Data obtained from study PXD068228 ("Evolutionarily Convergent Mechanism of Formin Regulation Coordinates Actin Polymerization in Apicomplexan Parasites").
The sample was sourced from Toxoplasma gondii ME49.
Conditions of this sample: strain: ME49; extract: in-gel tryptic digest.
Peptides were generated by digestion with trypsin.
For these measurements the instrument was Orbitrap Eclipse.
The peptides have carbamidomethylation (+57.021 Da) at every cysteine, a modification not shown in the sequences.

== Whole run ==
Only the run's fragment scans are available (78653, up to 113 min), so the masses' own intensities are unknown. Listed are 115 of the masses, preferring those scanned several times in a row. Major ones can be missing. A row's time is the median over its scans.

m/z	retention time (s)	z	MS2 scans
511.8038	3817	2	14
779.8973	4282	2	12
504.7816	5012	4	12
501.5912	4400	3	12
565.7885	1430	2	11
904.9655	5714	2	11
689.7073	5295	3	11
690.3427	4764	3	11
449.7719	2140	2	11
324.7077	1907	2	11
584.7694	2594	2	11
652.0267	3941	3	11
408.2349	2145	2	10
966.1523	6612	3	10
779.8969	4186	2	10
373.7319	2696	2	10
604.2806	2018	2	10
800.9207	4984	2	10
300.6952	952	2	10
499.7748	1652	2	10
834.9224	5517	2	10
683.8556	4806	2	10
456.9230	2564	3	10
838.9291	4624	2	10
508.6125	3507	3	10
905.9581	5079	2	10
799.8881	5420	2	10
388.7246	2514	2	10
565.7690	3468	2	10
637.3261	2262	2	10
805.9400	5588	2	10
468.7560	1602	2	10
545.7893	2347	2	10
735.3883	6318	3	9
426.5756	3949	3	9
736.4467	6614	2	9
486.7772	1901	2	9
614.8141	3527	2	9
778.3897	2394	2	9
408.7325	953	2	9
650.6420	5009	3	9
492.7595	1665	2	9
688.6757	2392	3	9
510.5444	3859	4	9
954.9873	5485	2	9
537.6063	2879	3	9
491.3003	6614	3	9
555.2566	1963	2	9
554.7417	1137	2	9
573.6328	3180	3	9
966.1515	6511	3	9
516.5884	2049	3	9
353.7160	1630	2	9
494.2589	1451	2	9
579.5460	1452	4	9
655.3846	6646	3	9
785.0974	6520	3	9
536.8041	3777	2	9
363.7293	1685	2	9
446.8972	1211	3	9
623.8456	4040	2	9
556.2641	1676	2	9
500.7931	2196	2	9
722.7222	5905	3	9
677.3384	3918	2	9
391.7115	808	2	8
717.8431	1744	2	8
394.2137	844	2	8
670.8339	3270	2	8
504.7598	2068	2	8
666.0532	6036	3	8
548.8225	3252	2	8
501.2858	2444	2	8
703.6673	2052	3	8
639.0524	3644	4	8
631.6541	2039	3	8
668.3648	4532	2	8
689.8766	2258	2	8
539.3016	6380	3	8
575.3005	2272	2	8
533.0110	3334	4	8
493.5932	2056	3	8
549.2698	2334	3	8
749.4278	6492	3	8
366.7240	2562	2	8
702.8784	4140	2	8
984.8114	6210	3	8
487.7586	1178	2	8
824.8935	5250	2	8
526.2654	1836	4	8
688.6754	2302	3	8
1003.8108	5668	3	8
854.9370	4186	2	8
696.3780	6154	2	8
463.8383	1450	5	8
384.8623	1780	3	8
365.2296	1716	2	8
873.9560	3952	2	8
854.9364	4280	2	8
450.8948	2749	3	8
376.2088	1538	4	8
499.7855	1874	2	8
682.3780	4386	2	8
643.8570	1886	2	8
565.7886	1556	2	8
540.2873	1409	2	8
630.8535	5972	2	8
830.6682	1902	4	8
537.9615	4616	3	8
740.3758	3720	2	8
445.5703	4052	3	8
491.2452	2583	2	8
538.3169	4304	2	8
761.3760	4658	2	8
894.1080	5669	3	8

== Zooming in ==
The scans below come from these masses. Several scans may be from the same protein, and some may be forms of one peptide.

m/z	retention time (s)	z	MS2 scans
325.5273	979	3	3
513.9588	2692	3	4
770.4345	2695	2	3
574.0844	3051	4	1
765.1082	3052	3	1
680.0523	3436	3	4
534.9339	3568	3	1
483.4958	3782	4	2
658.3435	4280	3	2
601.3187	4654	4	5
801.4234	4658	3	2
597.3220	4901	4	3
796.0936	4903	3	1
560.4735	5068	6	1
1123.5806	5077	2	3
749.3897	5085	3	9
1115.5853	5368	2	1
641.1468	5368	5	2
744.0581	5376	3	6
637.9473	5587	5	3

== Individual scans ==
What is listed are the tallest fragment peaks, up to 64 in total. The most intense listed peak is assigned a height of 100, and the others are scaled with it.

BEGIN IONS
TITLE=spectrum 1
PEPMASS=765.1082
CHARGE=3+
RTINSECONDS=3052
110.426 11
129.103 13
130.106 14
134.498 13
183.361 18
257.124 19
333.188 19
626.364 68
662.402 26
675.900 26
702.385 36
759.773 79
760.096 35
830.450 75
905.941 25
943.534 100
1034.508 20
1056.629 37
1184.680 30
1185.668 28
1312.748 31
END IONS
Call: VREQIKVQQQIIQQQLSAR (90%)
Identified fragments: [(333.188, "y3 +SAR"), (702.385, "y6 +QQL"), (830.450, "y7 +Q"), (943.534, "y8 +I"), (1056.629, "y9 +I"), (1184.680, "y10 +Q"), (1312.748, "y11 +Q"), (626.364, "b5"), (675.900, "b11^2"), (257.124, "QQ internal")]

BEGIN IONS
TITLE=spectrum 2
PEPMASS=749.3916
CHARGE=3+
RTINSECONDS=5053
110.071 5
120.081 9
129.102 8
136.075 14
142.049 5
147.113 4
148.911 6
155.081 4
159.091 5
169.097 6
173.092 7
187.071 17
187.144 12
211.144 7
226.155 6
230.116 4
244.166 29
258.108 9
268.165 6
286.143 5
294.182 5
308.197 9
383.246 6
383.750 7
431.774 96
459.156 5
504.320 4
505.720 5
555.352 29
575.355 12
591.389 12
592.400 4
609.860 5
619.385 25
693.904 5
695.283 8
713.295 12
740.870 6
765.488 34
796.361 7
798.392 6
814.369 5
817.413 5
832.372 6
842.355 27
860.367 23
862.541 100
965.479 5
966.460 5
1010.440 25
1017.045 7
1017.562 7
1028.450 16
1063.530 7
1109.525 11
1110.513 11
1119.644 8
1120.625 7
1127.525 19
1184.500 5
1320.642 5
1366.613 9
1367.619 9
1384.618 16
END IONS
Call: EAEM(ox)VHFPAVEGAPPLPTIPK (90%)
Identified fragments: [(147.113, "y1 +K"), (244.166, "y2 +P"), (555.352, "y5 +PTI"), (765.488, "y7 +PL"), (383.246, "y7^2"), (862.541, "y8 +P"), (431.774, "y8^2"), (1119.644, "y11 +EGA"), (609.860, "y12^2 +V"), (693.904, "y14^2 +PA"), (713.295, "b6"), (860.367, "b7 +F"), (1028.450, "b9 +PA"), (1127.525, "b10 +V"), (1384.618, "b13 +EGA"), (129.102, "y1-H2O"), (226.155, "y2-H2O"), (459.156, "b4-H2O"), (695.283, "b6-H2O"), (796.361, "b7-CH4SO"), (842.355, "b7-H2O"), (1010.440, "b9-H2O"), (505.720, "b9-H2O^2"), (1063.530, "b10-CH4SO"), (1366.613, "b13-H2O"), (173.092, "a2"), (832.372, "a7"), (169.097, "PA internal"), (187.071, "EG internal"), (211.144, "PL internal"), (258.108, "EGA internal"), (268.165, "PAV internal"), (286.143, "VEG internal"), (308.197, "PPL internal"), (619.385, "PPLPTI internal"), (110.071, "imm. H"), (120.081, "imm. F"), (1367.619, "b13-H2O M+1")]

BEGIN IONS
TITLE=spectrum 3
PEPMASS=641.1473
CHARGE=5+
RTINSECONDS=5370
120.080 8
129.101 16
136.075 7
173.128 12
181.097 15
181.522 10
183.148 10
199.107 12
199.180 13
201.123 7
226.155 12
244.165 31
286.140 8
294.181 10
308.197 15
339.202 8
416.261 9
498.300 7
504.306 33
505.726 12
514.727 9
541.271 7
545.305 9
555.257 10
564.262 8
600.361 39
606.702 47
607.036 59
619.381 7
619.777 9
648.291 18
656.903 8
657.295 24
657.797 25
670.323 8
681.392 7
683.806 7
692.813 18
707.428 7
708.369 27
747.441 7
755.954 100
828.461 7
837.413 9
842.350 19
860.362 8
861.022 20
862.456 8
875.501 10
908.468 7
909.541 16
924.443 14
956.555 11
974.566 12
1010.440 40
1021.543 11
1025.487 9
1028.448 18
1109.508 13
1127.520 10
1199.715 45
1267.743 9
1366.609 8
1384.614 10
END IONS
Against scan 2, the neutral mass is about 955.55 Da heavier. Shared peaks include scan 2's b7, b9, b10, b13 and y2. Moved by the same mass, divided by the ion's charge: scan 2's y7^2 to 861.022 (y15^2 here), y8^2 to 909.541 (y16^2 here).
Call: EAEM(ox)VHFPAVEGAPPLPTIPKVEQVFKPK (90%)
Identified fragments: [(244.165, "y2 +PK"), (875.501, "y7"), (974.566, "y8 +V"), (1199.715, "y10 +PK"), (600.361, "y10^2"), (656.903, "y11^2 +I"), (707.428, "y12^2 +T"), (755.954, "y13^2 +P"), (504.306, "y13^3"), (861.022, "y15^2 +PL"), (909.541, "y16^2 +P"), (606.702, "y16^3"), (860.362, "b7"), (1028.448, "b9 +PA"), (514.727, "b9^2"), (1127.520, "b10 +V"), (564.262, "b10^2"), (657.295, "b12^2 +EG"), (1384.614, "b13 +A"), (692.813, "b13^2"), (129.101, "y1-H2O"), (226.155, "y2-H2O"), (956.555, "y8-H2O"), (747.441, "y13-NH3^2"), (842.350, "b7-H2O"), (1010.440, "b9-H2O"), (505.726, "b9-H2O^2"), (1109.508, "b10-H2O"), (555.257, "b10-H2O^2"), (619.777, "b11-H2O^2"), (648.291, "b12-H2O^2"), (1366.609, "b13-H2O"), (683.806, "b13-H2O^2"), (181.097, "PT-H2O internal"), (199.107, "PT internal"), (286.140, "VEG internal"), (308.197, "PPL internal"), (619.381, "PPLPTI internal"), (681.392, "PKVEQV internal"), (120.080, "imm. F"), (607.036, "y16^3 M+1"), (657.797, "b12^2 M+1")]

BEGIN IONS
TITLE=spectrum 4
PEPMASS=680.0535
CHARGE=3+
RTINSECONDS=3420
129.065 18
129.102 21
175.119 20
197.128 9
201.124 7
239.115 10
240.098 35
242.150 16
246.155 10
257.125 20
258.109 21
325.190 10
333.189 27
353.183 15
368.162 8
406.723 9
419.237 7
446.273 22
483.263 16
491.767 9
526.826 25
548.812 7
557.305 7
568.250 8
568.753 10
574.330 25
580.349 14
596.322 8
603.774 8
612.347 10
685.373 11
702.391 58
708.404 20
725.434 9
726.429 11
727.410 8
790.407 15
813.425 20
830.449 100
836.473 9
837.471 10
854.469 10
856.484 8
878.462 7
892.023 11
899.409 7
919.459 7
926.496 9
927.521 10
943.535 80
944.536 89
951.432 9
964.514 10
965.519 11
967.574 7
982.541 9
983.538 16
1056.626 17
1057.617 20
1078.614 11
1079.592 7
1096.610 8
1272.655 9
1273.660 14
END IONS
Relative to scan 1, this peptide measures about 255.16 Da lighter. The peaks in common include scan 1's y3, y6, y7, y8 and y9.
Call: EQIKVQQQIIQQQLSAR (99%)
Identified fragments: [(175.119, "y1 +R"), (246.155, "y2 +A"), (333.189, "y3 +S"), (446.273, "y4 +L"), (574.330, "y5 +Q"), (702.391, "y6 +Q"), (830.449, "y7 +Q"), (943.535, "y8 +I"), (1056.626, "y9 +I"), (258.109, "b2 +EQ"), (854.469, "b7"), (982.541, "b8 +Q"), (491.767, "b8^2"), (557.305, "y5-NH3"), (685.373, "y6-NH3"), (813.425, "y7-NH3"), (406.723, "y7-H2O^2"), (926.496, "y8-NH3"), (240.098, "b2-H2O"), (353.183, "b3-H2O"), (580.349, "b5-H2O"), (708.404, "b6-H2O"), (836.473, "b7-H2O"), (964.514, "b8-H2O"), (965.519, "b8-NH3"), (483.263, "b8-NH3^2"), (201.124, "LS internal"), (242.150, "QI internal"), (257.125, "QQ internal"), (944.536, "y8 M+1")]

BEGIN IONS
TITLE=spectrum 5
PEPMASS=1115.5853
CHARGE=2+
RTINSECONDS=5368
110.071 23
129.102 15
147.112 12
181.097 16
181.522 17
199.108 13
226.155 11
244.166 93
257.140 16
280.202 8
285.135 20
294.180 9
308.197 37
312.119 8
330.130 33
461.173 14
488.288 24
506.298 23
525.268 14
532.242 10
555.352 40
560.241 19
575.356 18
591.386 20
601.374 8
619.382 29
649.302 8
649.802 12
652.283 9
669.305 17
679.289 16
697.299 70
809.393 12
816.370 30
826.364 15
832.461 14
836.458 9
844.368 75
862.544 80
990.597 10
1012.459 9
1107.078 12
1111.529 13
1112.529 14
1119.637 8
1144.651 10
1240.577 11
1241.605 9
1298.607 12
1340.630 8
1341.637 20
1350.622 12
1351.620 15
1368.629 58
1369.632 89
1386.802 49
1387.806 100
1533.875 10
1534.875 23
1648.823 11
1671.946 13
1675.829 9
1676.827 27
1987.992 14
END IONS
Compared with scan 2, the neutral mass is about 16.00 Da lighter. Recurring here: that scan's y1, y2, y5, y8 and y11. Shifted by that mass: scan 2's b6 to 697.299, b7 to 844.368, b9 to 1012.459, b10 to 1111.529, b13 to 1368.629.
Call: EAEMVHFPAVEGAPPLPTIPK (99%)
Identified fragments: [(147.112, "y1 +K"), (244.166, "y2 +P"), (555.352, "y5 +PTI"), (862.544, "y8 +PPL"), (990.597, "y10 +GA"), (1119.637, "y11 +E"), (1386.802, "y14 +PAV"), (1533.875, "y15 +F"), (330.130, "b3 +EAE"), (461.173, "b4 +M"), (560.241, "b5 +V"), (697.299, "b6 +H"), (844.368, "b7 +F"), (1012.459, "b9 +PA"), (1111.529, "b10 +V"), (1240.577, "b11 +E"), (649.302, "b12^2 +G"), (1368.629, "b13 +A"), (1675.829, "b16 +PPL"), (129.102, "y1-H2O"), (226.155, "y2-H2O"), (312.119, "b3-H2O"), (679.289, "b6-H2O"), (826.364, "b7-H2O"), (1350.622, "b13-H2O"), (532.242, "a5"), (669.305, "a6"), (816.370, "a7"), (1340.630, "a13"), (1107.078, "parent-NH3^2"), (181.097, "PT-H2O internal"), (199.108, "PT internal"), (257.140, "HF-CO internal"), (285.135, "HF internal"), (308.197, "PPL internal"), (506.298, "PPLPT internal"), (525.268, "PAVEGA internal"), (619.382, "PPLPTI internal"), (110.071, "imm. H"), (649.802, "b12^2 M+1"), (1112.529, "b10 M+1"), (1351.620, "b13-H2O M+1"), (1369.632, "b13 M+1")]

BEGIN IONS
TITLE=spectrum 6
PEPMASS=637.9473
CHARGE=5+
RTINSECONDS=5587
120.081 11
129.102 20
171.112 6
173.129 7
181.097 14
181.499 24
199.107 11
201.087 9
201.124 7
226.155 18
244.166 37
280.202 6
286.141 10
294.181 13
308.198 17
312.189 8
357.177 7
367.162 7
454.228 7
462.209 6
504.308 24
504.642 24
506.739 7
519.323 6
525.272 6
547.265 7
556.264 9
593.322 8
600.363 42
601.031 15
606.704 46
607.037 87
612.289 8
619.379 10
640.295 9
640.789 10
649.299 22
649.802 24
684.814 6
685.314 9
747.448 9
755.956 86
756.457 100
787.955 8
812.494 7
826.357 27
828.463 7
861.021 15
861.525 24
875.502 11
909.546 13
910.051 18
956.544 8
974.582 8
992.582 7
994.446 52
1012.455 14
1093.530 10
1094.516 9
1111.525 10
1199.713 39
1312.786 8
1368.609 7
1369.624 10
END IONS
Against scan 3, this peptide measures about 16.00 Da lighter. Recurring here: scan 3's y8, y10, y10^2, y13^2, y13^3, y15^2, y16^2 and y16^3. Shifted by that mass, divided by the ion's charge: that scan's b9 to 1012.455, b9^2 to 506.739, b10 to 1111.525, b10^2 to 556.264, b12^2 to 649.299.
Call: EAEMVHFPAVEGAPPLPTIPKVEQVFKPK (99%)
Identified fragments: [(244.166, "y2 +PK"), (519.323, "y4 +FK"), (875.502, "y7 +EQV"), (974.582, "y8 +V"), (1199.713, "y10 +PK"), (600.363, "y10^2"), (1312.786, "y11 +I"), (755.956, "y13^2 +PT"), (504.308, "y13^3"), (812.494, "y14^2 +L"), (861.021, "y15^2 +P"), (909.546, "y16^2 +P"), (606.704, "y16^3"), (201.087, "b2 +EA"), (1012.455, "b9"), (506.739, "b9^2"), (1111.525, "b10 +V"), (556.264, "b10^2"), (649.299, "b12^2 +EG"), (1368.609, "b13 +A"), (684.814, "b13^2"), (129.102, "y1-H2O"), (226.155, "y2-H2O"), (956.544, "y8-H2O"), (747.448, "y13-NH3^2"), (826.357, "b7-H2O"), (462.209, "b8-H2O^2"), (994.446, "b9-H2O"), (1093.530, "b10-H2O"), (547.265, "b10-H2O^2"), (640.295, "b12-H2O^2"), (171.112, "AV internal"), (181.097, "PT-H2O internal"), (199.107, "PT internal"), (286.141, "VEG internal"), (294.181, "LPT-H2O internal"), (308.198, "PPL internal"), (312.189, "LPT internal"), (357.177, "VEQ internal"), (454.228, "PAVEG internal"), (619.379, "PPLPTI internal"), (120.081, "imm. F"), (504.642, "y13^3 M+1"), (607.037, "y16^3 M+1"), (649.802, "b12^2 M+1"), (685.314, "b13^2 M+1"), (756.457, "y13^2 M+1"), (861.525, "y15^2 M+1"), (910.051, "y16^2 M+1"), (1369.624, "b13 M+1")]

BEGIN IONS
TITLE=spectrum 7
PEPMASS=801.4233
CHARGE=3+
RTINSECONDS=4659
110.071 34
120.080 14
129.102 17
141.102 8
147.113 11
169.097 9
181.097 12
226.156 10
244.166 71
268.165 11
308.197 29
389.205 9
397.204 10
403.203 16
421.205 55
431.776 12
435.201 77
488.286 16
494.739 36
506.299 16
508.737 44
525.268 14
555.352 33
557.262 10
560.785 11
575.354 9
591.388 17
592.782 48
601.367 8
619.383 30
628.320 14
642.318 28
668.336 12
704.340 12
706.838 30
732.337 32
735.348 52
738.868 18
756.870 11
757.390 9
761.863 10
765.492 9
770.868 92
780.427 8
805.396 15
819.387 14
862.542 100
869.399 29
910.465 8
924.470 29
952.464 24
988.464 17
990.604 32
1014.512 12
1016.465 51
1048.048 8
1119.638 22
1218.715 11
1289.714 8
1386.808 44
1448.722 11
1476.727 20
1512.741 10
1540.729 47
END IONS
Compared with scan 2, this peptide measures about 156.10 Da heavier. Recurring here: that scan's y1, y2, y5, y7, y8, y8^2 and y11. Moved by the same mass: scan 2's b6 to 869.399 (b7 here), b7 to 1016.465 (b8 here), b13 to 1540.729 (b14 here).
Call: REAEM(ox)VHFPAVEGAPPLPTIPK (99%)
Identified fragments: [(147.113, "y1 +K"), (244.166, "y2 +P"), (555.352, "y5 +PTI"), (765.492, "y7 +PL"), (862.542, "y8 +P"), (431.776, "y8^2"), (990.604, "y10 +GA"), (1119.638, "y11 +E"), (1218.715, "y12 +V"), (1386.808, "y14 +PA"), (732.337, "b6"), (869.399, "b7 +H"), (435.201, "b7^2"), (1016.465, "b8 +F"), (508.737, "b8^2"), (557.262, "b9^2 +P"), (592.782, "b10^2 +A"), (642.318, "b11^2 +V"), (706.838, "b12^2 +E"), (735.348, "b13^2 +G"), (1540.729, "b14 +A"), (770.868, "b14^2"), (819.387, "b15^2 +P"), (924.470, "b17^2 +PL"), (129.102, "y1-H2O"), (226.156, "y2-H2O"), (668.336, "b6-CH4SO"), (805.396, "b7-CH4SO"), (952.464, "b8-CH4SO"), (1476.727, "b14-CH4SO"), (761.863, "b14-H2O^2"), (1014.512, "b19-H2O^2"), (704.340, "a6"), (1512.741, "a14"), (141.102, "PA-CO internal"), (169.097, "PA internal"), (268.165, "PAV internal"), (308.197, "PPL internal"), (506.299, "PPLPT internal"), (525.268, "PAVEGA internal"), (619.383, "PPLPTI internal"), (110.071, "imm. H"), (120.080, "imm. F")]

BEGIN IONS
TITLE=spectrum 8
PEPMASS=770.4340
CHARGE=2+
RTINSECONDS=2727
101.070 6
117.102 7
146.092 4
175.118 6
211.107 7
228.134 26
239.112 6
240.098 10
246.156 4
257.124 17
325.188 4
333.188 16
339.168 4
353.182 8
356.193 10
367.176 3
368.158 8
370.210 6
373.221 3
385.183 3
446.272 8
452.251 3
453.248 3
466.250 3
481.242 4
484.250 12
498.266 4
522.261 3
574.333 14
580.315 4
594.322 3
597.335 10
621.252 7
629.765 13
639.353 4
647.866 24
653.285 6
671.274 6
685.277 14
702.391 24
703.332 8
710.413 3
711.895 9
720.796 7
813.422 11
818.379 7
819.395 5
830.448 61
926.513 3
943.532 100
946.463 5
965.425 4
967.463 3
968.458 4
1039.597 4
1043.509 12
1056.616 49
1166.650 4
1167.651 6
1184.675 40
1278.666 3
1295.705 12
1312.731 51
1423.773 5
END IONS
Compared with scan 4, the neutral mass is about 498.29 Da lighter. The peaks in common include scan 4's y2, y3, y4, y5, y6, y7, y8 and y9. Shifted by that mass: that scan's b7 to 356.193 (b3 here), b8 to 484.250 (b4 here).
Call: VQQQIIQQQLSAR (99%)
Identified fragments: [(175.118, "y1 +R"), (246.156, "y2 +A"), (333.188, "y3 +S"), (446.272, "y4 +L"), (574.333, "y5 +Q"), (702.391, "y6 +Q"), (830.448, "y7 +Q"), (943.532, "y8 +I"), (1056.616, "y9 +I"), (1184.675, "y10 +Q"), (1312.731, "y11 +Q"), (228.134, "b2 +VQ"), (356.193, "b3 +Q"), (484.250, "b4 +Q"), (597.335, "b5 +I"), (710.413, "b6 +I"), (813.422, "y7-NH3"), (926.513, "y8-NH3"), (1039.597, "y9-NH3"), (1167.651, "y10-NH3"), (1295.705, "y11-NH3"), (647.866, "y11-H2O^2"), (1423.773, "y12-NH3"), (711.895, "y12-H2O^2"), (211.107, "b2-NH3"), (339.168, "b3-NH3"), (257.124, "QQ internal"), (370.210, "QQI internal"), (385.183, "QQQ internal"), (498.266, "QQQI internal"), (101.070, "imm. Q")]

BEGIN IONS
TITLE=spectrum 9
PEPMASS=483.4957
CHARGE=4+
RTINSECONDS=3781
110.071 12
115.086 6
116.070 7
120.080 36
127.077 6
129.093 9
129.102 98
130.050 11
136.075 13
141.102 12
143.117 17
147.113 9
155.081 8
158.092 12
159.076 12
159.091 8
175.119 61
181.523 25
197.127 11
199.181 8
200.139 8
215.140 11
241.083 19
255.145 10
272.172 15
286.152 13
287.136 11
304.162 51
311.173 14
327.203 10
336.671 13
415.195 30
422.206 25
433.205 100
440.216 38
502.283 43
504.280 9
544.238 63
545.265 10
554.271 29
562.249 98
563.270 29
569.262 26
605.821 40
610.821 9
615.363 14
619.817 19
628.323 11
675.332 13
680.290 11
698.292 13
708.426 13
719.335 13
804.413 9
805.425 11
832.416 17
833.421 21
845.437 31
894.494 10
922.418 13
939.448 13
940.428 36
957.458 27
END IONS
Call: EAKEEEELKGLLEEER (90%)
Identified fragments: [(175.119, "y1 +R"), (304.162, "y2 +E"), (433.205, "y3 +E"), (562.249, "y4 +E"), (675.332, "y5 +L"), (845.437, "y7 +GL"), (158.092, "y1-NH3"), (286.152, "y2-H2O"), (287.136, "y2-NH3"), (415.195, "y3-H2O"), (544.238, "y4-H2O"), (311.173, "b3-H2O"), (440.216, "b4-H2O"), (569.262, "b5-H2O"), (940.428, "b8-H2O"), (563.270, "b10-H2O^2"), (619.817, "b11-H2O^2"), (200.139, "AK internal")]
Likely co-fragmented peptide: FARPSCLIMVPR (3+), giving y2 272.172, y4 502.283, y5 615.363, b6 719.335, b7 832.416

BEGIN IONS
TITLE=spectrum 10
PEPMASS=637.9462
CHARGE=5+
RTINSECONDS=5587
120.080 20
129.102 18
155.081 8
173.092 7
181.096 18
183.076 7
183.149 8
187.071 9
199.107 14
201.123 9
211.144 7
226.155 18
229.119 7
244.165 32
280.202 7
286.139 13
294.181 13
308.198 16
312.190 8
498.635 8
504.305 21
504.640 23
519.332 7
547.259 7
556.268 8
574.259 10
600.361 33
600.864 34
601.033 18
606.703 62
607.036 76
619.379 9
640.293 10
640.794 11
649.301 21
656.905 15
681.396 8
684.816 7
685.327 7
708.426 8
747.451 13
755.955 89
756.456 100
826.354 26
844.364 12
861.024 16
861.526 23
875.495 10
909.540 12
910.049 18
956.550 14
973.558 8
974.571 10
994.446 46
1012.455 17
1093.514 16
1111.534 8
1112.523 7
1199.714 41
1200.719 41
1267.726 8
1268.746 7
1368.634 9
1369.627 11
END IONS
The same precursor as scan 6 and at about the same time. Shared peaks include that scan's y8, y10, y10^2, y13^2, y13^3, y15^2, y16^2 and y16^3.
Call: EAEMVHFPAVEGAPPLPTIPKVEQVFKPK (99%)
Identified fragments: [(244.165, "y2 +PK"), (519.332, "y4 +FK"), (875.495, "y7 +EQV"), (974.571, "y8 +V"), (1199.714, "y10 +PK"), (600.361, "y10^2"), (656.905, "y11^2 +I"), (755.955, "y13^2 +PT"), (504.305, "y13^3"), (861.024, "y15^2 +PL"), (909.540, "y16^2 +P"), (606.703, "y16^3"), (844.364, "b7"), (1012.455, "b9 +PA"), (1111.534, "b10 +V"), (556.268, "b10^2"), (649.301, "b12^2 +EG"), (1368.634, "b13 +A"), (684.816, "b13^2"), (129.102, "y1-H2O"), (226.155, "y2-H2O"), (956.550, "y8-H2O"), (747.451, "y13-NH3^2"), (183.076, "b2-H2O"), (826.354, "b7-H2O"), (994.446, "b9-H2O"), (1093.514, "b10-H2O"), (547.259, "b10-H2O^2"), (640.293, "b12-H2O^2"), (173.092, "a2"), (181.096, "PT-H2O internal"), (183.149, "PL-CO internal"), (187.071, "EG internal"), (199.107, "PT internal"), (201.123, "VE-CO internal"), (211.144, "PL internal"), (229.119, "VE internal"), (286.139, "VEG internal"), (294.181, "LPT-H2O internal"), (308.198, "PPL internal"), (312.190, "LPT internal"), (619.379, "PPLPTI internal"), (681.396, "PKVEQV internal"), (120.080, "imm. F"), (504.640, "y13^3 M+1"), (600.864, "y10^2 M+1"), (607.036, "y16^3 M+1"), (640.794, "b12-H2O^2 M+1"), (756.456, "y13^2 M+1"), (861.526, "y15^2 M+1"), (910.049, "y16^2 M+1"), (1200.719, "y10 M+1"), (1369.627, "b13 M+1")]

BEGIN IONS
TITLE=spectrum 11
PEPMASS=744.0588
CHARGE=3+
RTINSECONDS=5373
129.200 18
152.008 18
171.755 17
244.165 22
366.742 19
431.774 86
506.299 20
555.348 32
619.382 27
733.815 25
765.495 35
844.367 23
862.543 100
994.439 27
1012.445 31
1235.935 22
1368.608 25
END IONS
The same neutral mass as scan 5, in a different charge state and at about the same time. Shared peaks include that scan's b7, b9, b13, y2, y5 and y8.
Call: EAEMVHFPAVEGAPPLPTIPK (90%)
Identified fragments: [(244.165, "y2 +PK"), (555.348, "y5 +PTI"), (765.495, "y7 +PL"), (862.543, "y8 +P"), (431.774, "y8^2"), (844.367, "b7"), (1012.445, "b9 +PA"), (1368.608, "b13"), (994.439, "b9-H2O"), (506.299, "PPLPT internal"), (619.382, "PPLPTI internal")]

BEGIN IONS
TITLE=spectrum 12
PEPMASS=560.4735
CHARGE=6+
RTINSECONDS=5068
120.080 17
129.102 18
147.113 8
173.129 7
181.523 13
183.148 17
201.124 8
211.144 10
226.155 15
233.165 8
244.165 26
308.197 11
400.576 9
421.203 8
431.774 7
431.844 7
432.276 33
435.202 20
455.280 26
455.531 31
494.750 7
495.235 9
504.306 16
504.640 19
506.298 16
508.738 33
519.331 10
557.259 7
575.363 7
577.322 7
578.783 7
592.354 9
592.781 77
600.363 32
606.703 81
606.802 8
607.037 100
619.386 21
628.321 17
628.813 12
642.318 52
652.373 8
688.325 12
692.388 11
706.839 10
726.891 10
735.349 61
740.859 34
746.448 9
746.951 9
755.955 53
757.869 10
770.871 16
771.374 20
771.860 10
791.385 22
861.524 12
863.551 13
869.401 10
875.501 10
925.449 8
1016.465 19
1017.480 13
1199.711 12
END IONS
Relative to scan 3, the neutral mass is about 156.10 Da heavier. Shared peaks include that scan's y2, y7, y10, y10^2, y13^2, y13^3 and y16^3. Shifted by that mass, divided by the ion's charge: that scan's b7 to 1016.465 (b8 here), b9^2 to 592.781 (b10^2 here), b10^2 to 642.318 (b11^2 here), b12^2 to 735.349 (b13^2 here), b13^2 to 770.871 (b14^2 here).
Call: REAEM(ox)VHFPAVEGAPPLPTIPKVEQVFKPK (99%)
Identified fragments: [(147.113, "y1 +K"), (244.165, "y2 +P"), (519.331, "y4 +FK"), (875.501, "y7 +EQV"), (1199.711, "y10 +PKV"), (600.363, "y10^2"), (400.576, "y10^3"), (755.955, "y13^2 +PTI"), (504.306, "y13^3"), (606.703, "y16^3 +PPL"), (869.401, "b7"), (435.202, "b7^2"), (1016.465, "b8 +F"), (508.738, "b8^2"), (557.259, "b9^2 +P"), (592.781, "b10^2 +A"), (642.318, "b11^2 +V"), (706.839, "b12^2 +E"), (735.349, "b13^2 +G"), (770.871, "b14^2 +A"), (129.102, "y1-H2O"), (226.155, "y2-H2O"), (746.951, "y13-H2O^2"), (183.148, "PL-CO internal"), (211.144, "PL internal"), (308.197, "PPL internal"), (506.298, "PPLPT internal"), (619.386, "PPLPTI internal"), (120.080, "imm. F"), (504.640, "y13^3 M+1"), (607.037, "y16^3 M+1"), (771.374, "b14^2 M+1")]

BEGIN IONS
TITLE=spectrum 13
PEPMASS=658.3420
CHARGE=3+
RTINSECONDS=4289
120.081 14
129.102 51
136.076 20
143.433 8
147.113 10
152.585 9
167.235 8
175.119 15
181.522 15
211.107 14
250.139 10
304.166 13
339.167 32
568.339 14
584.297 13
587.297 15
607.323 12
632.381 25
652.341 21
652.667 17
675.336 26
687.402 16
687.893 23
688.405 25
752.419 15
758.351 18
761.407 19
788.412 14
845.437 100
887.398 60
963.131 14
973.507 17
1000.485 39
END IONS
Relative to scan 9, the neutral mass is about 42.05 Da heavier. Recurring here: that scan's y1, y2, y5 and y7.
Call: EAK(me3)EEEELKGLLEEER (80%)
Identified fragments: [(175.119, "y1 +R"), (304.166, "y2 +E"), (152.585, "y2^2"), (675.336, "y5 +LEE"), (788.412, "y6 +L"), (845.437, "y7 +G"), (758.351, "b6"), (887.398, "b7 +E"), (1000.485, "b8 +L"), (584.297, "b10-H2O^2"), (652.341, "parent-H2O^3"), (652.667, "parent-NH3^3")]

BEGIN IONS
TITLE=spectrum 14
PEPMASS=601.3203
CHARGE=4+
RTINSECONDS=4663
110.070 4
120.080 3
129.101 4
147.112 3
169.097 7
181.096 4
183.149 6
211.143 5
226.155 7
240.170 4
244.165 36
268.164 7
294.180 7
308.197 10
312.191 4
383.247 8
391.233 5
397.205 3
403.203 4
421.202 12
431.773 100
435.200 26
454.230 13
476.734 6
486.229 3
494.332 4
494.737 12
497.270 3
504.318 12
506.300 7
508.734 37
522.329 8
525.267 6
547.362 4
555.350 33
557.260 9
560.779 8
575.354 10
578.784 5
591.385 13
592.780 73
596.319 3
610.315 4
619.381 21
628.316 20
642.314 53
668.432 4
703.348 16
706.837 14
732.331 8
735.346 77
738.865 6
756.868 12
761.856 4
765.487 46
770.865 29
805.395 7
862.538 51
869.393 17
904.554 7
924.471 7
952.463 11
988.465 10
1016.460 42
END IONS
Same neutral mass as scan 7, at another charge and at about the same time. Shared peaks include scan 7's b13^2, b14^2, y1, y2, y5, y7, y8 and y8^2.
Call: REAEM(ox)VHFPAVEGAPPLPTIPK (99%)
Identified fragments: [(147.112, "y1 +K"), (244.165, "y2 +P"), (555.350, "y5 +PTI"), (668.432, "y6 +L"), (765.487, "y7 +P"), (383.247, "y7^2"), (862.538, "y8 +P"), (431.773, "y8^2"), (486.229, "b4"), (732.331, "b6 +M(ox)V"), (869.393, "b7 +H"), (435.200, "b7^2"), (1016.460, "b8 +F"), (508.734, "b8^2"), (557.260, "b9^2 +P"), (592.780, "b10^2 +A"), (642.314, "b11^2 +V"), (706.837, "b12^2 +E"), (735.346, "b13^2 +G"), (770.865, "b14^2 +A"), (129.101, "y1-H2O"), (226.155, "y2-H2O"), (805.395, "b7-CH4SO"), (952.463, "b8-CH4SO"), (761.856, "b14-H2O^2"), (988.465, "a8"), (169.097, "PA internal"), (183.149, "PL-CO internal"), (211.143, "PL internal"), (268.164, "PAV internal"), (294.180, "LPT-H2O internal"), (308.197, "PPL internal"), (312.191, "LPT internal"), (397.205, "PAVE internal"), (454.230, "PAVEG internal"), (506.300, "PPLPT internal"), (522.329, "PLPTI internal"), (525.267, "PAVEGA internal"), (619.381, "PPLPTI internal"), (110.070, "imm. H"), (120.080, "imm. F")]

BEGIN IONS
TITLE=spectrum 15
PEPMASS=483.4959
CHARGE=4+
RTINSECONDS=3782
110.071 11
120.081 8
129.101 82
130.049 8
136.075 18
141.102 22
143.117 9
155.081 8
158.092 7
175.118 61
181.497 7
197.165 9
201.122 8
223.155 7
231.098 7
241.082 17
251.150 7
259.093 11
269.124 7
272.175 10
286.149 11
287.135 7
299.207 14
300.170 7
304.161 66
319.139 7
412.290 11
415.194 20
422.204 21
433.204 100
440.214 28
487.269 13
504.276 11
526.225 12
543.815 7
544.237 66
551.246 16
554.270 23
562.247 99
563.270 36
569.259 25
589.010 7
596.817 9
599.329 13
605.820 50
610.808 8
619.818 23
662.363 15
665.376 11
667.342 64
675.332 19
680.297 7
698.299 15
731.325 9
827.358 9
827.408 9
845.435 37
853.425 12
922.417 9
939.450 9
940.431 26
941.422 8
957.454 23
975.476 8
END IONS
The same precursor as scan 9 and at about the same time. Shared peaks include scan 9's y1, y2, y3, y4, y5 and y7.
Call: EAKEEEELKGLLEEER (99%)
Identified fragments: [(175.118, "y1 +R"), (304.161, "y2 +E"), (433.204, "y3 +E"), (562.247, "y4 +E"), (675.332, "y5 +L"), (845.435, "y7 +GL"), (487.269, "y8^2 +K"), (543.815, "y9^2 +L"), (158.092, "y1-NH3"), (286.149, "y2-H2O"), (287.135, "y2-NH3"), (415.194, "y3-H2O"), (544.237, "y4-H2O"), (599.329, "y10-H2O^2"), (440.214, "b4-H2O"), (569.259, "b5-H2O"), (698.299, "b6-H2O"), (940.431, "b8-H2O"), (563.270, "b10-H2O^2"), (619.818, "b11-H2O^2"), (231.098, "EE-CO internal"), (241.082, "EE-H2O internal"), (259.093, "EE internal"), (299.207, "LKG internal"), (412.290, "LKGL internal")]

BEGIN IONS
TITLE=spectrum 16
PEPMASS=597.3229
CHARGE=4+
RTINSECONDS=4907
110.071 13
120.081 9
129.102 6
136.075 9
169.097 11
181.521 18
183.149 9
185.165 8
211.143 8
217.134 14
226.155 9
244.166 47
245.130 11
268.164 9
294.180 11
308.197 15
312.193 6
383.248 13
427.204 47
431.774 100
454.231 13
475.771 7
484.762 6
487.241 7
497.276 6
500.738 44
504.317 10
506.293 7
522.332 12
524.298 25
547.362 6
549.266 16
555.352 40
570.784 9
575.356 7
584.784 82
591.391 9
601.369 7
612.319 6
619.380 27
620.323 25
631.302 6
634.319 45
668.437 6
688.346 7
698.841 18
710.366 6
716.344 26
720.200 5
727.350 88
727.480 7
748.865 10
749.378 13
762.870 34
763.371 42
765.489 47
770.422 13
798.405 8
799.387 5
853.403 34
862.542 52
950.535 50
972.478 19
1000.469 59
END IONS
Compared with scan 7, this peptide measures about 15.99 Da lighter. Shared peaks include that scan's y2, y5, y7, y8 and y8^2. Shifted by that mass, divided by the ion's charge: that scan's b6 to 716.344, b7 to 853.403, b7^2 to 427.204, b8 to 1000.469, b8^2 to 500.738.
Call: REAEMVHFPAVEGAPPLPTIPK (99%)
Identified fragments: [(244.166, "y2 +PK"), (555.352, "y5 +PTI"), (668.437, "y6 +L"), (765.489, "y7 +P"), (383.248, "y7^2"), (862.542, "y8 +P"), (431.774, "y8^2"), (716.344, "b6"), (853.403, "b7 +H"), (427.204, "b7^2"), (1000.469, "b8 +F"), (500.738, "b8^2"), (549.266, "b9^2 +P"), (584.784, "b10^2 +A"), (634.319, "b11^2 +V"), (698.841, "b12^2 +E"), (727.350, "b13^2 +G"), (762.870, "b14^2 +A"), (129.102, "y1-H2O"), (226.155, "y2-H2O"), (688.346, "a6"), (972.478, "a8"), (169.097, "PA internal"), (183.149, "PL-CO internal"), (211.143, "PL internal"), (217.134, "FP-CO internal"), (245.130, "FP internal"), (294.180, "LPT-H2O internal"), (308.197, "PPL internal"), (312.193, "LPT internal"), (454.231, "PAVEG internal"), (522.332, "PLPTI internal"), (619.380, "PPLPTI internal"), (110.071, "imm. H"), (120.081, "imm. F"), (763.371, "b14^2 M+1")]

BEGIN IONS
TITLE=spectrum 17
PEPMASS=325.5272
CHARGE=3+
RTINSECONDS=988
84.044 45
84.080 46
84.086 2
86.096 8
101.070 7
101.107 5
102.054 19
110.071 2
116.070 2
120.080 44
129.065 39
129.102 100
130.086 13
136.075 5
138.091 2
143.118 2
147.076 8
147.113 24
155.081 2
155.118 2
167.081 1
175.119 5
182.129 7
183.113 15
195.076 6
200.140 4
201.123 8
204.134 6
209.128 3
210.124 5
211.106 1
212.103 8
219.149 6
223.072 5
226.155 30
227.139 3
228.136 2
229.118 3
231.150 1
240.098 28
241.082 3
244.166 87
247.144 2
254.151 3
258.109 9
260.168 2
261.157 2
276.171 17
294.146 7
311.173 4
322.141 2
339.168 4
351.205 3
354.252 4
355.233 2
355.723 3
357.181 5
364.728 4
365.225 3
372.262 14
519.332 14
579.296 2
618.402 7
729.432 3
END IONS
Relative to scan 12, this peptide measures about 2383.24 Da lighter. The peaks in common include scan 12's y1, y2 and y4.
Call: VEQVFKPK (99%)
Identified fragments: [(147.113, "y1 +K"), (244.166, "y2 +P"), (372.262, "y3 +K"), (519.332, "y4 +F"), (260.168, "y4^2"), (618.402, "y5 +V"), (229.118, "b2 +VE"), (357.181, "b3 +Q"), (129.102, "y1-H2O"), (130.086, "y1-NH3"), (226.155, "y2-H2O"), (227.139, "y2-NH3"), (354.252, "y3-H2O"), (355.233, "y3-NH3"), (729.432, "y6-NH3"), (365.225, "y6-NH3^2"), (211.106, "b2-H2O"), (339.168, "b3-H2O"), (201.123, "a2"), (84.044, "imm. E-H2O"), (84.080, "imm. K-NH3"), (101.070, "imm. Q"), (101.107, "imm. K"), (102.054, "imm. E"), (120.080, "imm. F")]

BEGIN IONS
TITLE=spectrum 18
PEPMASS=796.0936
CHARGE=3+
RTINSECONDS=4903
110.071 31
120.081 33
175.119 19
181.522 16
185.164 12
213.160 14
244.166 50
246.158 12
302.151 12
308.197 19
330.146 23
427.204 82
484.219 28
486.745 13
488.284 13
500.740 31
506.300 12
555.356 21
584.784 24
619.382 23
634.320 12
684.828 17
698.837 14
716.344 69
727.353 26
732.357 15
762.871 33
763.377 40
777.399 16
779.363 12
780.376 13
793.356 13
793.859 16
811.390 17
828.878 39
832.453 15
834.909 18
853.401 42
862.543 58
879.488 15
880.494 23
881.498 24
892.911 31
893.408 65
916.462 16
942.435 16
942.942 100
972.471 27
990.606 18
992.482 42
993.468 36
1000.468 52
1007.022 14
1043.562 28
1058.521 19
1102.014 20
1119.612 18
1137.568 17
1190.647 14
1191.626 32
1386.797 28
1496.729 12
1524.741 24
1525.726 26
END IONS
Same neutral mass as scan 16, in a different charge state and at about the same time. The peaks in common include that scan's b10^2, b11^2, b12^2, b13^2, b14^2, y2, y5 and y8.
Call: REAEMVHFPAVEGAPPLPTIPK (99%)
Identified fragments: [(244.166, "y2 +PK"), (555.356, "y5 +PTI"), (862.543, "y8 +PPL"), (990.606, "y10 +GA"), (1386.797, "y14"), (716.344, "b6"), (853.401, "b7 +H"), (427.204, "b7^2"), (1000.468, "b8 +F"), (500.740, "b8^2"), (584.784, "b10^2 +PA"), (634.320, "b11^2 +V"), (698.837, "b12^2 +E"), (727.353, "b13^2 +G"), (1524.741, "b14 +A"), (762.871, "b14^2"), (811.390, "b15^2 +P"), (916.462, "b17^2 +PL"), (1007.022, "y19-NH3^2"), (972.471, "a8"), (1496.729, "a14"), (308.197, "PPL internal"), (506.300, "PPLPT internal"), (619.382, "PPLPTI internal"), (110.071, "imm. H"), (120.081, "imm. F"), (763.377, "b14^2 M+1")]

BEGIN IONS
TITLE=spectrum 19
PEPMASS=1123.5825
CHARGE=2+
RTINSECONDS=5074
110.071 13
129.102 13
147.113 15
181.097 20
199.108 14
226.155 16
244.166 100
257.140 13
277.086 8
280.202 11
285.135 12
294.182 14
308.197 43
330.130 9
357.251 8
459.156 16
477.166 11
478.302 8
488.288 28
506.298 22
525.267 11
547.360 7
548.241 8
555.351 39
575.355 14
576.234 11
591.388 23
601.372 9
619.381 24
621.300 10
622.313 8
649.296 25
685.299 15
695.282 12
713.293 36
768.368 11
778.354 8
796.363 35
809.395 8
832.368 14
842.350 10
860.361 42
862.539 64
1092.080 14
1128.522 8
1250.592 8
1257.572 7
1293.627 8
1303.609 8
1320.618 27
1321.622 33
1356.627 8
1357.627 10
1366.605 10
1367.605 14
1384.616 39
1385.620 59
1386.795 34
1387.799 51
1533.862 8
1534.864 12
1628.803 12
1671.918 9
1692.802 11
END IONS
Same neutral mass as scan 2, in a different charge state and at about the same time. Shared peaks include that scan's b6, b7, b13, y1, y2, y5 and y8.
Call: EAEM(ox)VHFPAVEGAPPLPTIPK (99%)
Identified fragments: [(147.113, "y1 +K"), (244.166, "y2 +P"), (357.251, "y3 +I"), (555.351, "y5 +PT"), (862.539, "y8 +PPL"), (1386.795, "y14"), (1533.862, "y15 +F"), (330.130, "b3 +EAE"), (477.166, "b4 +M(ox)"), (576.234, "b5 +V"), (713.293, "b6 +H"), (860.361, "b7 +F"), (1384.616, "b13"), (129.102, "y1-H2O"), (226.155, "y2-H2O"), (459.156, "b4-H2O"), (649.296, "b6-CH4SO"), (695.282, "b6-H2O"), (796.363, "b7-CH4SO"), (842.350, "b7-H2O"), (1320.618, "b13-CH4SO"), (1366.605, "b13-H2O"), (548.241, "a5"), (685.299, "a6"), (832.368, "a7"), (1356.627, "a13"), (308.197, "PPL internal"), (506.298, "PPLPT internal"), (525.267, "PAVEGA internal"), (619.381, "PPLPTI internal"), (110.071, "imm. H"), (1321.622, "b13-CH4SO M+1"), (1357.627, "a13 M+1"), (1367.605, "b13-H2O M+1"), (1385.620, "b13 M+1"), (1387.799, "y14 M+1"), (1534.864, "y15 M+1")]

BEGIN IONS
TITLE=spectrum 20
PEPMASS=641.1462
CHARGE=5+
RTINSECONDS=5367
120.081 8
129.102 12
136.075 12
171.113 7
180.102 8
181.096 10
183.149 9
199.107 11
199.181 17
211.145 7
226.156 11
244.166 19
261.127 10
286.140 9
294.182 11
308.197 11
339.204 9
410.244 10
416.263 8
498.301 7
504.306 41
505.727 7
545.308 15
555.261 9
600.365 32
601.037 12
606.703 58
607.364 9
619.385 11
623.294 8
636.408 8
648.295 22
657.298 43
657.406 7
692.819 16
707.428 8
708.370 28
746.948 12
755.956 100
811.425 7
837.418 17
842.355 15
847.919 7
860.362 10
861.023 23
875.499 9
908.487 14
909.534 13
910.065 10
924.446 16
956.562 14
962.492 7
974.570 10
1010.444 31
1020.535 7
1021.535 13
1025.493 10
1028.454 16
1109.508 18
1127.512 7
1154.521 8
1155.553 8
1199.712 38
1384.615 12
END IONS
Same precursor as scan 3 and at about the same time. Shared peaks include that scan's y8, y10, y10^2, y12^2, y13^2, y13^3, y15^2 and y16^3.
Call: EAEM(ox)VHFPAVEGAPPLPTIPKVEQVFKPK (90%)
Identified fragments: [(244.166, "y2 +PK"), (875.499, "y7"), (974.570, "y8 +V"), (1199.712, "y10 +PK"), (600.365, "y10^2"), (707.428, "y12^2 +TI"), (755.956, "y13^2 +P"), (504.306, "y13^3"), (861.023, "y15^2 +PL"), (606.703, "y16^3 +P"), (860.362, "b7"), (1028.454, "b9 +PA"), (1127.512, "b10 +V"), (657.298, "b12^2 +EG"), (1384.615, "b13 +A"), (692.819, "b13^2"), (129.102, "y1-H2O"), (226.156, "y2-H2O"), (956.562, "y8-H2O"), (746.948, "y13-H2O^2"), (842.355, "b7-H2O"), (1010.444, "b9-H2O"), (505.727, "b9-H2O^2"), (1109.508, "b10-H2O"), (555.261, "b10-H2O^2"), (648.295, "b12-H2O^2"), (171.113, "AV internal"), (181.096, "PT-H2O internal"), (183.149, "PL-CO internal"), (199.107, "PT internal"), (211.145, "PL internal"), (286.140, "VEG internal"), (308.197, "PPL internal"), (619.385, "PPLPTI internal"), (636.408, "PTIPKV internal"), (120.081, "imm. F")]

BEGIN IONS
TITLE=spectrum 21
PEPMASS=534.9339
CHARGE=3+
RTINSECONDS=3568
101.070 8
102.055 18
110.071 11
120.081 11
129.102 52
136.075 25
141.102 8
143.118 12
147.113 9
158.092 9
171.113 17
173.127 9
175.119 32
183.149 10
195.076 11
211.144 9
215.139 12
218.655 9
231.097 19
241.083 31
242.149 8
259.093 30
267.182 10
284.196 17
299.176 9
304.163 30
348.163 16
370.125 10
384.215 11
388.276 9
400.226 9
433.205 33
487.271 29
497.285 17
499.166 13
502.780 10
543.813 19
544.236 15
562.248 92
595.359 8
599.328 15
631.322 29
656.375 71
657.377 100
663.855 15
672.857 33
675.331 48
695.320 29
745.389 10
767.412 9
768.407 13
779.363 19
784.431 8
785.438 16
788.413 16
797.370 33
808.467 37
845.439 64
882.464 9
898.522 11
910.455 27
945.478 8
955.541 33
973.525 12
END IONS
Compared with scan 9, this peptide measures about 328.17 Da lighter. Recurring here: scan 9's y1, y2, y3, y4, y5 and y7.
Call: EEEELKGLLEEER (99%)
Identified fragments: [(175.119, "y1 +R"), (304.163, "y2 +E"), (433.205, "y3 +E"), (562.248, "y4 +E"), (675.331, "y5 +L"), (788.413, "y6 +L"), (845.439, "y7 +G"), (973.525, "y8 +K"), (487.271, "y8^2"), (543.813, "y9^2 +L"), (672.857, "y11^2 +EE"), (259.093, "b2 +EE"), (158.092, "y1-NH3"), (544.236, "y4-H2O"), (599.328, "y10-H2O^2"), (663.855, "y11-H2O^2"), (241.083, "b2-H2O"), (370.125, "b3-H2O"), (499.166, "b4-H2O"), (797.370, "b7-H2O"), (910.455, "b8-H2O"), (102.055, "a1"), (231.097, "a2"), (143.118, "GL-CO internal"), (171.113, "GL internal"), (284.196, "GLL internal")]

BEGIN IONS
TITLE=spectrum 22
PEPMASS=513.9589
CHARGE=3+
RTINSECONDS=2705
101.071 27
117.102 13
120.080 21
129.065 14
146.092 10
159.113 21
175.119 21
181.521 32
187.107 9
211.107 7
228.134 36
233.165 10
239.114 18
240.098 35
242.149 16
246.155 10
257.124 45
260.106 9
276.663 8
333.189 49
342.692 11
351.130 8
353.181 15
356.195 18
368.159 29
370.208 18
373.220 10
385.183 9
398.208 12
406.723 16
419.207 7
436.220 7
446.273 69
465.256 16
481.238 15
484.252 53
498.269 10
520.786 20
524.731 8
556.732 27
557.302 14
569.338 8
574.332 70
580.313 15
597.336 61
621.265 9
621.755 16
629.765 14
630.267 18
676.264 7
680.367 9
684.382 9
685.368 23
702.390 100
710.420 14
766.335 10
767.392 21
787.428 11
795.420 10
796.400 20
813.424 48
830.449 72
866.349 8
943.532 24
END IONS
The same neutral mass as scan 8, at another charge and at about the same time. Recurring here: that scan's y1, y2, y3, y4, y5, y6, y7 and y8.
Call: VQQQIIQQQLSAR (99%)
Identified fragments: [(175.119, "y1 +R"), (246.155, "y2 +A"), (333.189, "y3 +S"), (446.273, "y4 +L"), (574.332, "y5 +Q"), (702.390, "y6 +Q"), (830.449, "y7 +Q"), (943.532, "y8 +I"), (228.134, "b2 +VQ"), (356.195, "b3 +Q"), (484.252, "b4 +Q"), (597.336, "b5 +I"), (710.420, "b6 +I"), (557.302, "y5-NH3"), (684.382, "y6-H2O"), (685.368, "y6-NH3"), (342.692, "y6-H2O^2"), (813.424, "y7-NH3"), (406.723, "y7-H2O^2"), (211.107, "b2-NH3"), (580.313, "b5-NH3"), (569.338, "a5"), (242.149, "QI internal"), (257.124, "QQ internal"), (370.208, "QQI internal"), (385.183, "QQQ internal"), (498.269, "QQQI internal"), (101.071, "imm. Q")]

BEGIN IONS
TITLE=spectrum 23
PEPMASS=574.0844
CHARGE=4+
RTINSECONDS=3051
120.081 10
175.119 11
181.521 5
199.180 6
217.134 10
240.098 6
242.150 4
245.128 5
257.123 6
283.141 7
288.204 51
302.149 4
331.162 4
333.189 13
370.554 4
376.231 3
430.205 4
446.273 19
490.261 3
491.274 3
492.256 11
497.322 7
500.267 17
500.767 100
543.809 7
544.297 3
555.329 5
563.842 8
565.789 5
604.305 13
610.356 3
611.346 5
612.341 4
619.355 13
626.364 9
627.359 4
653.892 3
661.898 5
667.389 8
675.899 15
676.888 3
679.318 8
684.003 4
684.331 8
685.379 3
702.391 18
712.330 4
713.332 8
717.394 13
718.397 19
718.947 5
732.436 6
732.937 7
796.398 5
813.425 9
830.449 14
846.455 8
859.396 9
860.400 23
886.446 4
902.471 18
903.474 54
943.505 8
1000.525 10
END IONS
The same neutral mass as scan 1, in a different charge state and at about the same time. Recurring here: scan 1's b5, b11^2, y3, y6 and y7.
Call: VREQIKVQQQIIQQQLSAR (99%)
Identified fragments: [(175.119, "y1 +R"), (333.189, "y3 +SA"), (446.273, "y4 +L"), (702.391, "y6 +QQ"), (830.449, "y7 +Q"), (626.364, "b5"), (555.329, "b9^2"), (370.554, "b9^3"), (619.355, "b10^2 +Q"), (675.899, "b11^2 +I"), (732.436, "b12^2 +I"), (813.425, "y7-NH3"), (120.081, "b2-NH3^2"), (610.356, "b10-H2O^2"), (667.389, "b11-NH3^2"), (732.937, "b12^2 M+1")]
Likely co-fragmented peptide: FPGQLNSDLR (2+), giving b2 245.128, y2 288.204, b3 302.149, y4 490.261, y5 604.305, y6 717.394, b8 859.396, y8 902.471

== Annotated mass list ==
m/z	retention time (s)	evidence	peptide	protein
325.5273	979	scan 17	VEQVFKPK	ALV1
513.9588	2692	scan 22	VQQQIIQQQLSAR	ALV1
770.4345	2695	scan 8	VQQQIIQQQLSAR	ALV1
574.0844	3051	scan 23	VREQIKVQQQIIQQQLSAR	ALV1
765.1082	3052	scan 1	VREQIKVQQQIIQQQLSAR	ALV1
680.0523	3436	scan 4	EQIKVQQQIIQQQLSAR	ALV1
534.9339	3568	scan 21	EEEELKGLLEEER	ALV1
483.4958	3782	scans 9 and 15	EAKEEEELKGLLEEER	ALV1
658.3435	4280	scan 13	EAK(me3)EEEELKGLLEEER (uncertain)	ALV1, if the peptide is right
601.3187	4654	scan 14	REAEM(ox)VHFPAVEGAPPLPTIPK	ALV1
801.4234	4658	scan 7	REAEM(ox)VHFPAVEGAPPLPTIPK	ALV1
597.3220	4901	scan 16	REAEMVHFPAVEGAPPLPTIPK	ALV1
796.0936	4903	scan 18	REAEMVHFPAVEGAPPLPTIPK	ALV1
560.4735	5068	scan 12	REAEM(ox)VHFPAVEGAPPLPTIPKVEQVFKPK	ALV1
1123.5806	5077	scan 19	EAEM(ox)VHFPAVEGAPPLPTIPK	ALV1
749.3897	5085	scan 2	EAEM(ox)VHFPAVEGAPPLPTIPK	ALV1
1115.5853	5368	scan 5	EAEMVHFPAVEGAPPLPTIPK	ALV1
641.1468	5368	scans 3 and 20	EAEM(ox)VHFPAVEGAPPLPTIPKVEQVFKPK	ALV1
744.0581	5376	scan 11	EAEMVHFPAVEGAPPLPTIPK	ALV1
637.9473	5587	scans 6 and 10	EAEMVHFPAVEGAPPLPTIPKVEQVFKPK	ALV1

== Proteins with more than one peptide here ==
- Scans 1, 2, 3, 4, 5, 6, 7, 8, 9, 10, 11, 12, 14, 15, 16, 17, 18, 19, 20, 21, 22 and 23: 10 peptides of Alveolin domain containing intermediate filament IMC1 (ALV1, A0A125YFV7). These scans cover residues 243-258, 265-283 and 294-323 of its 609 residues. Scan 13 may belong here too.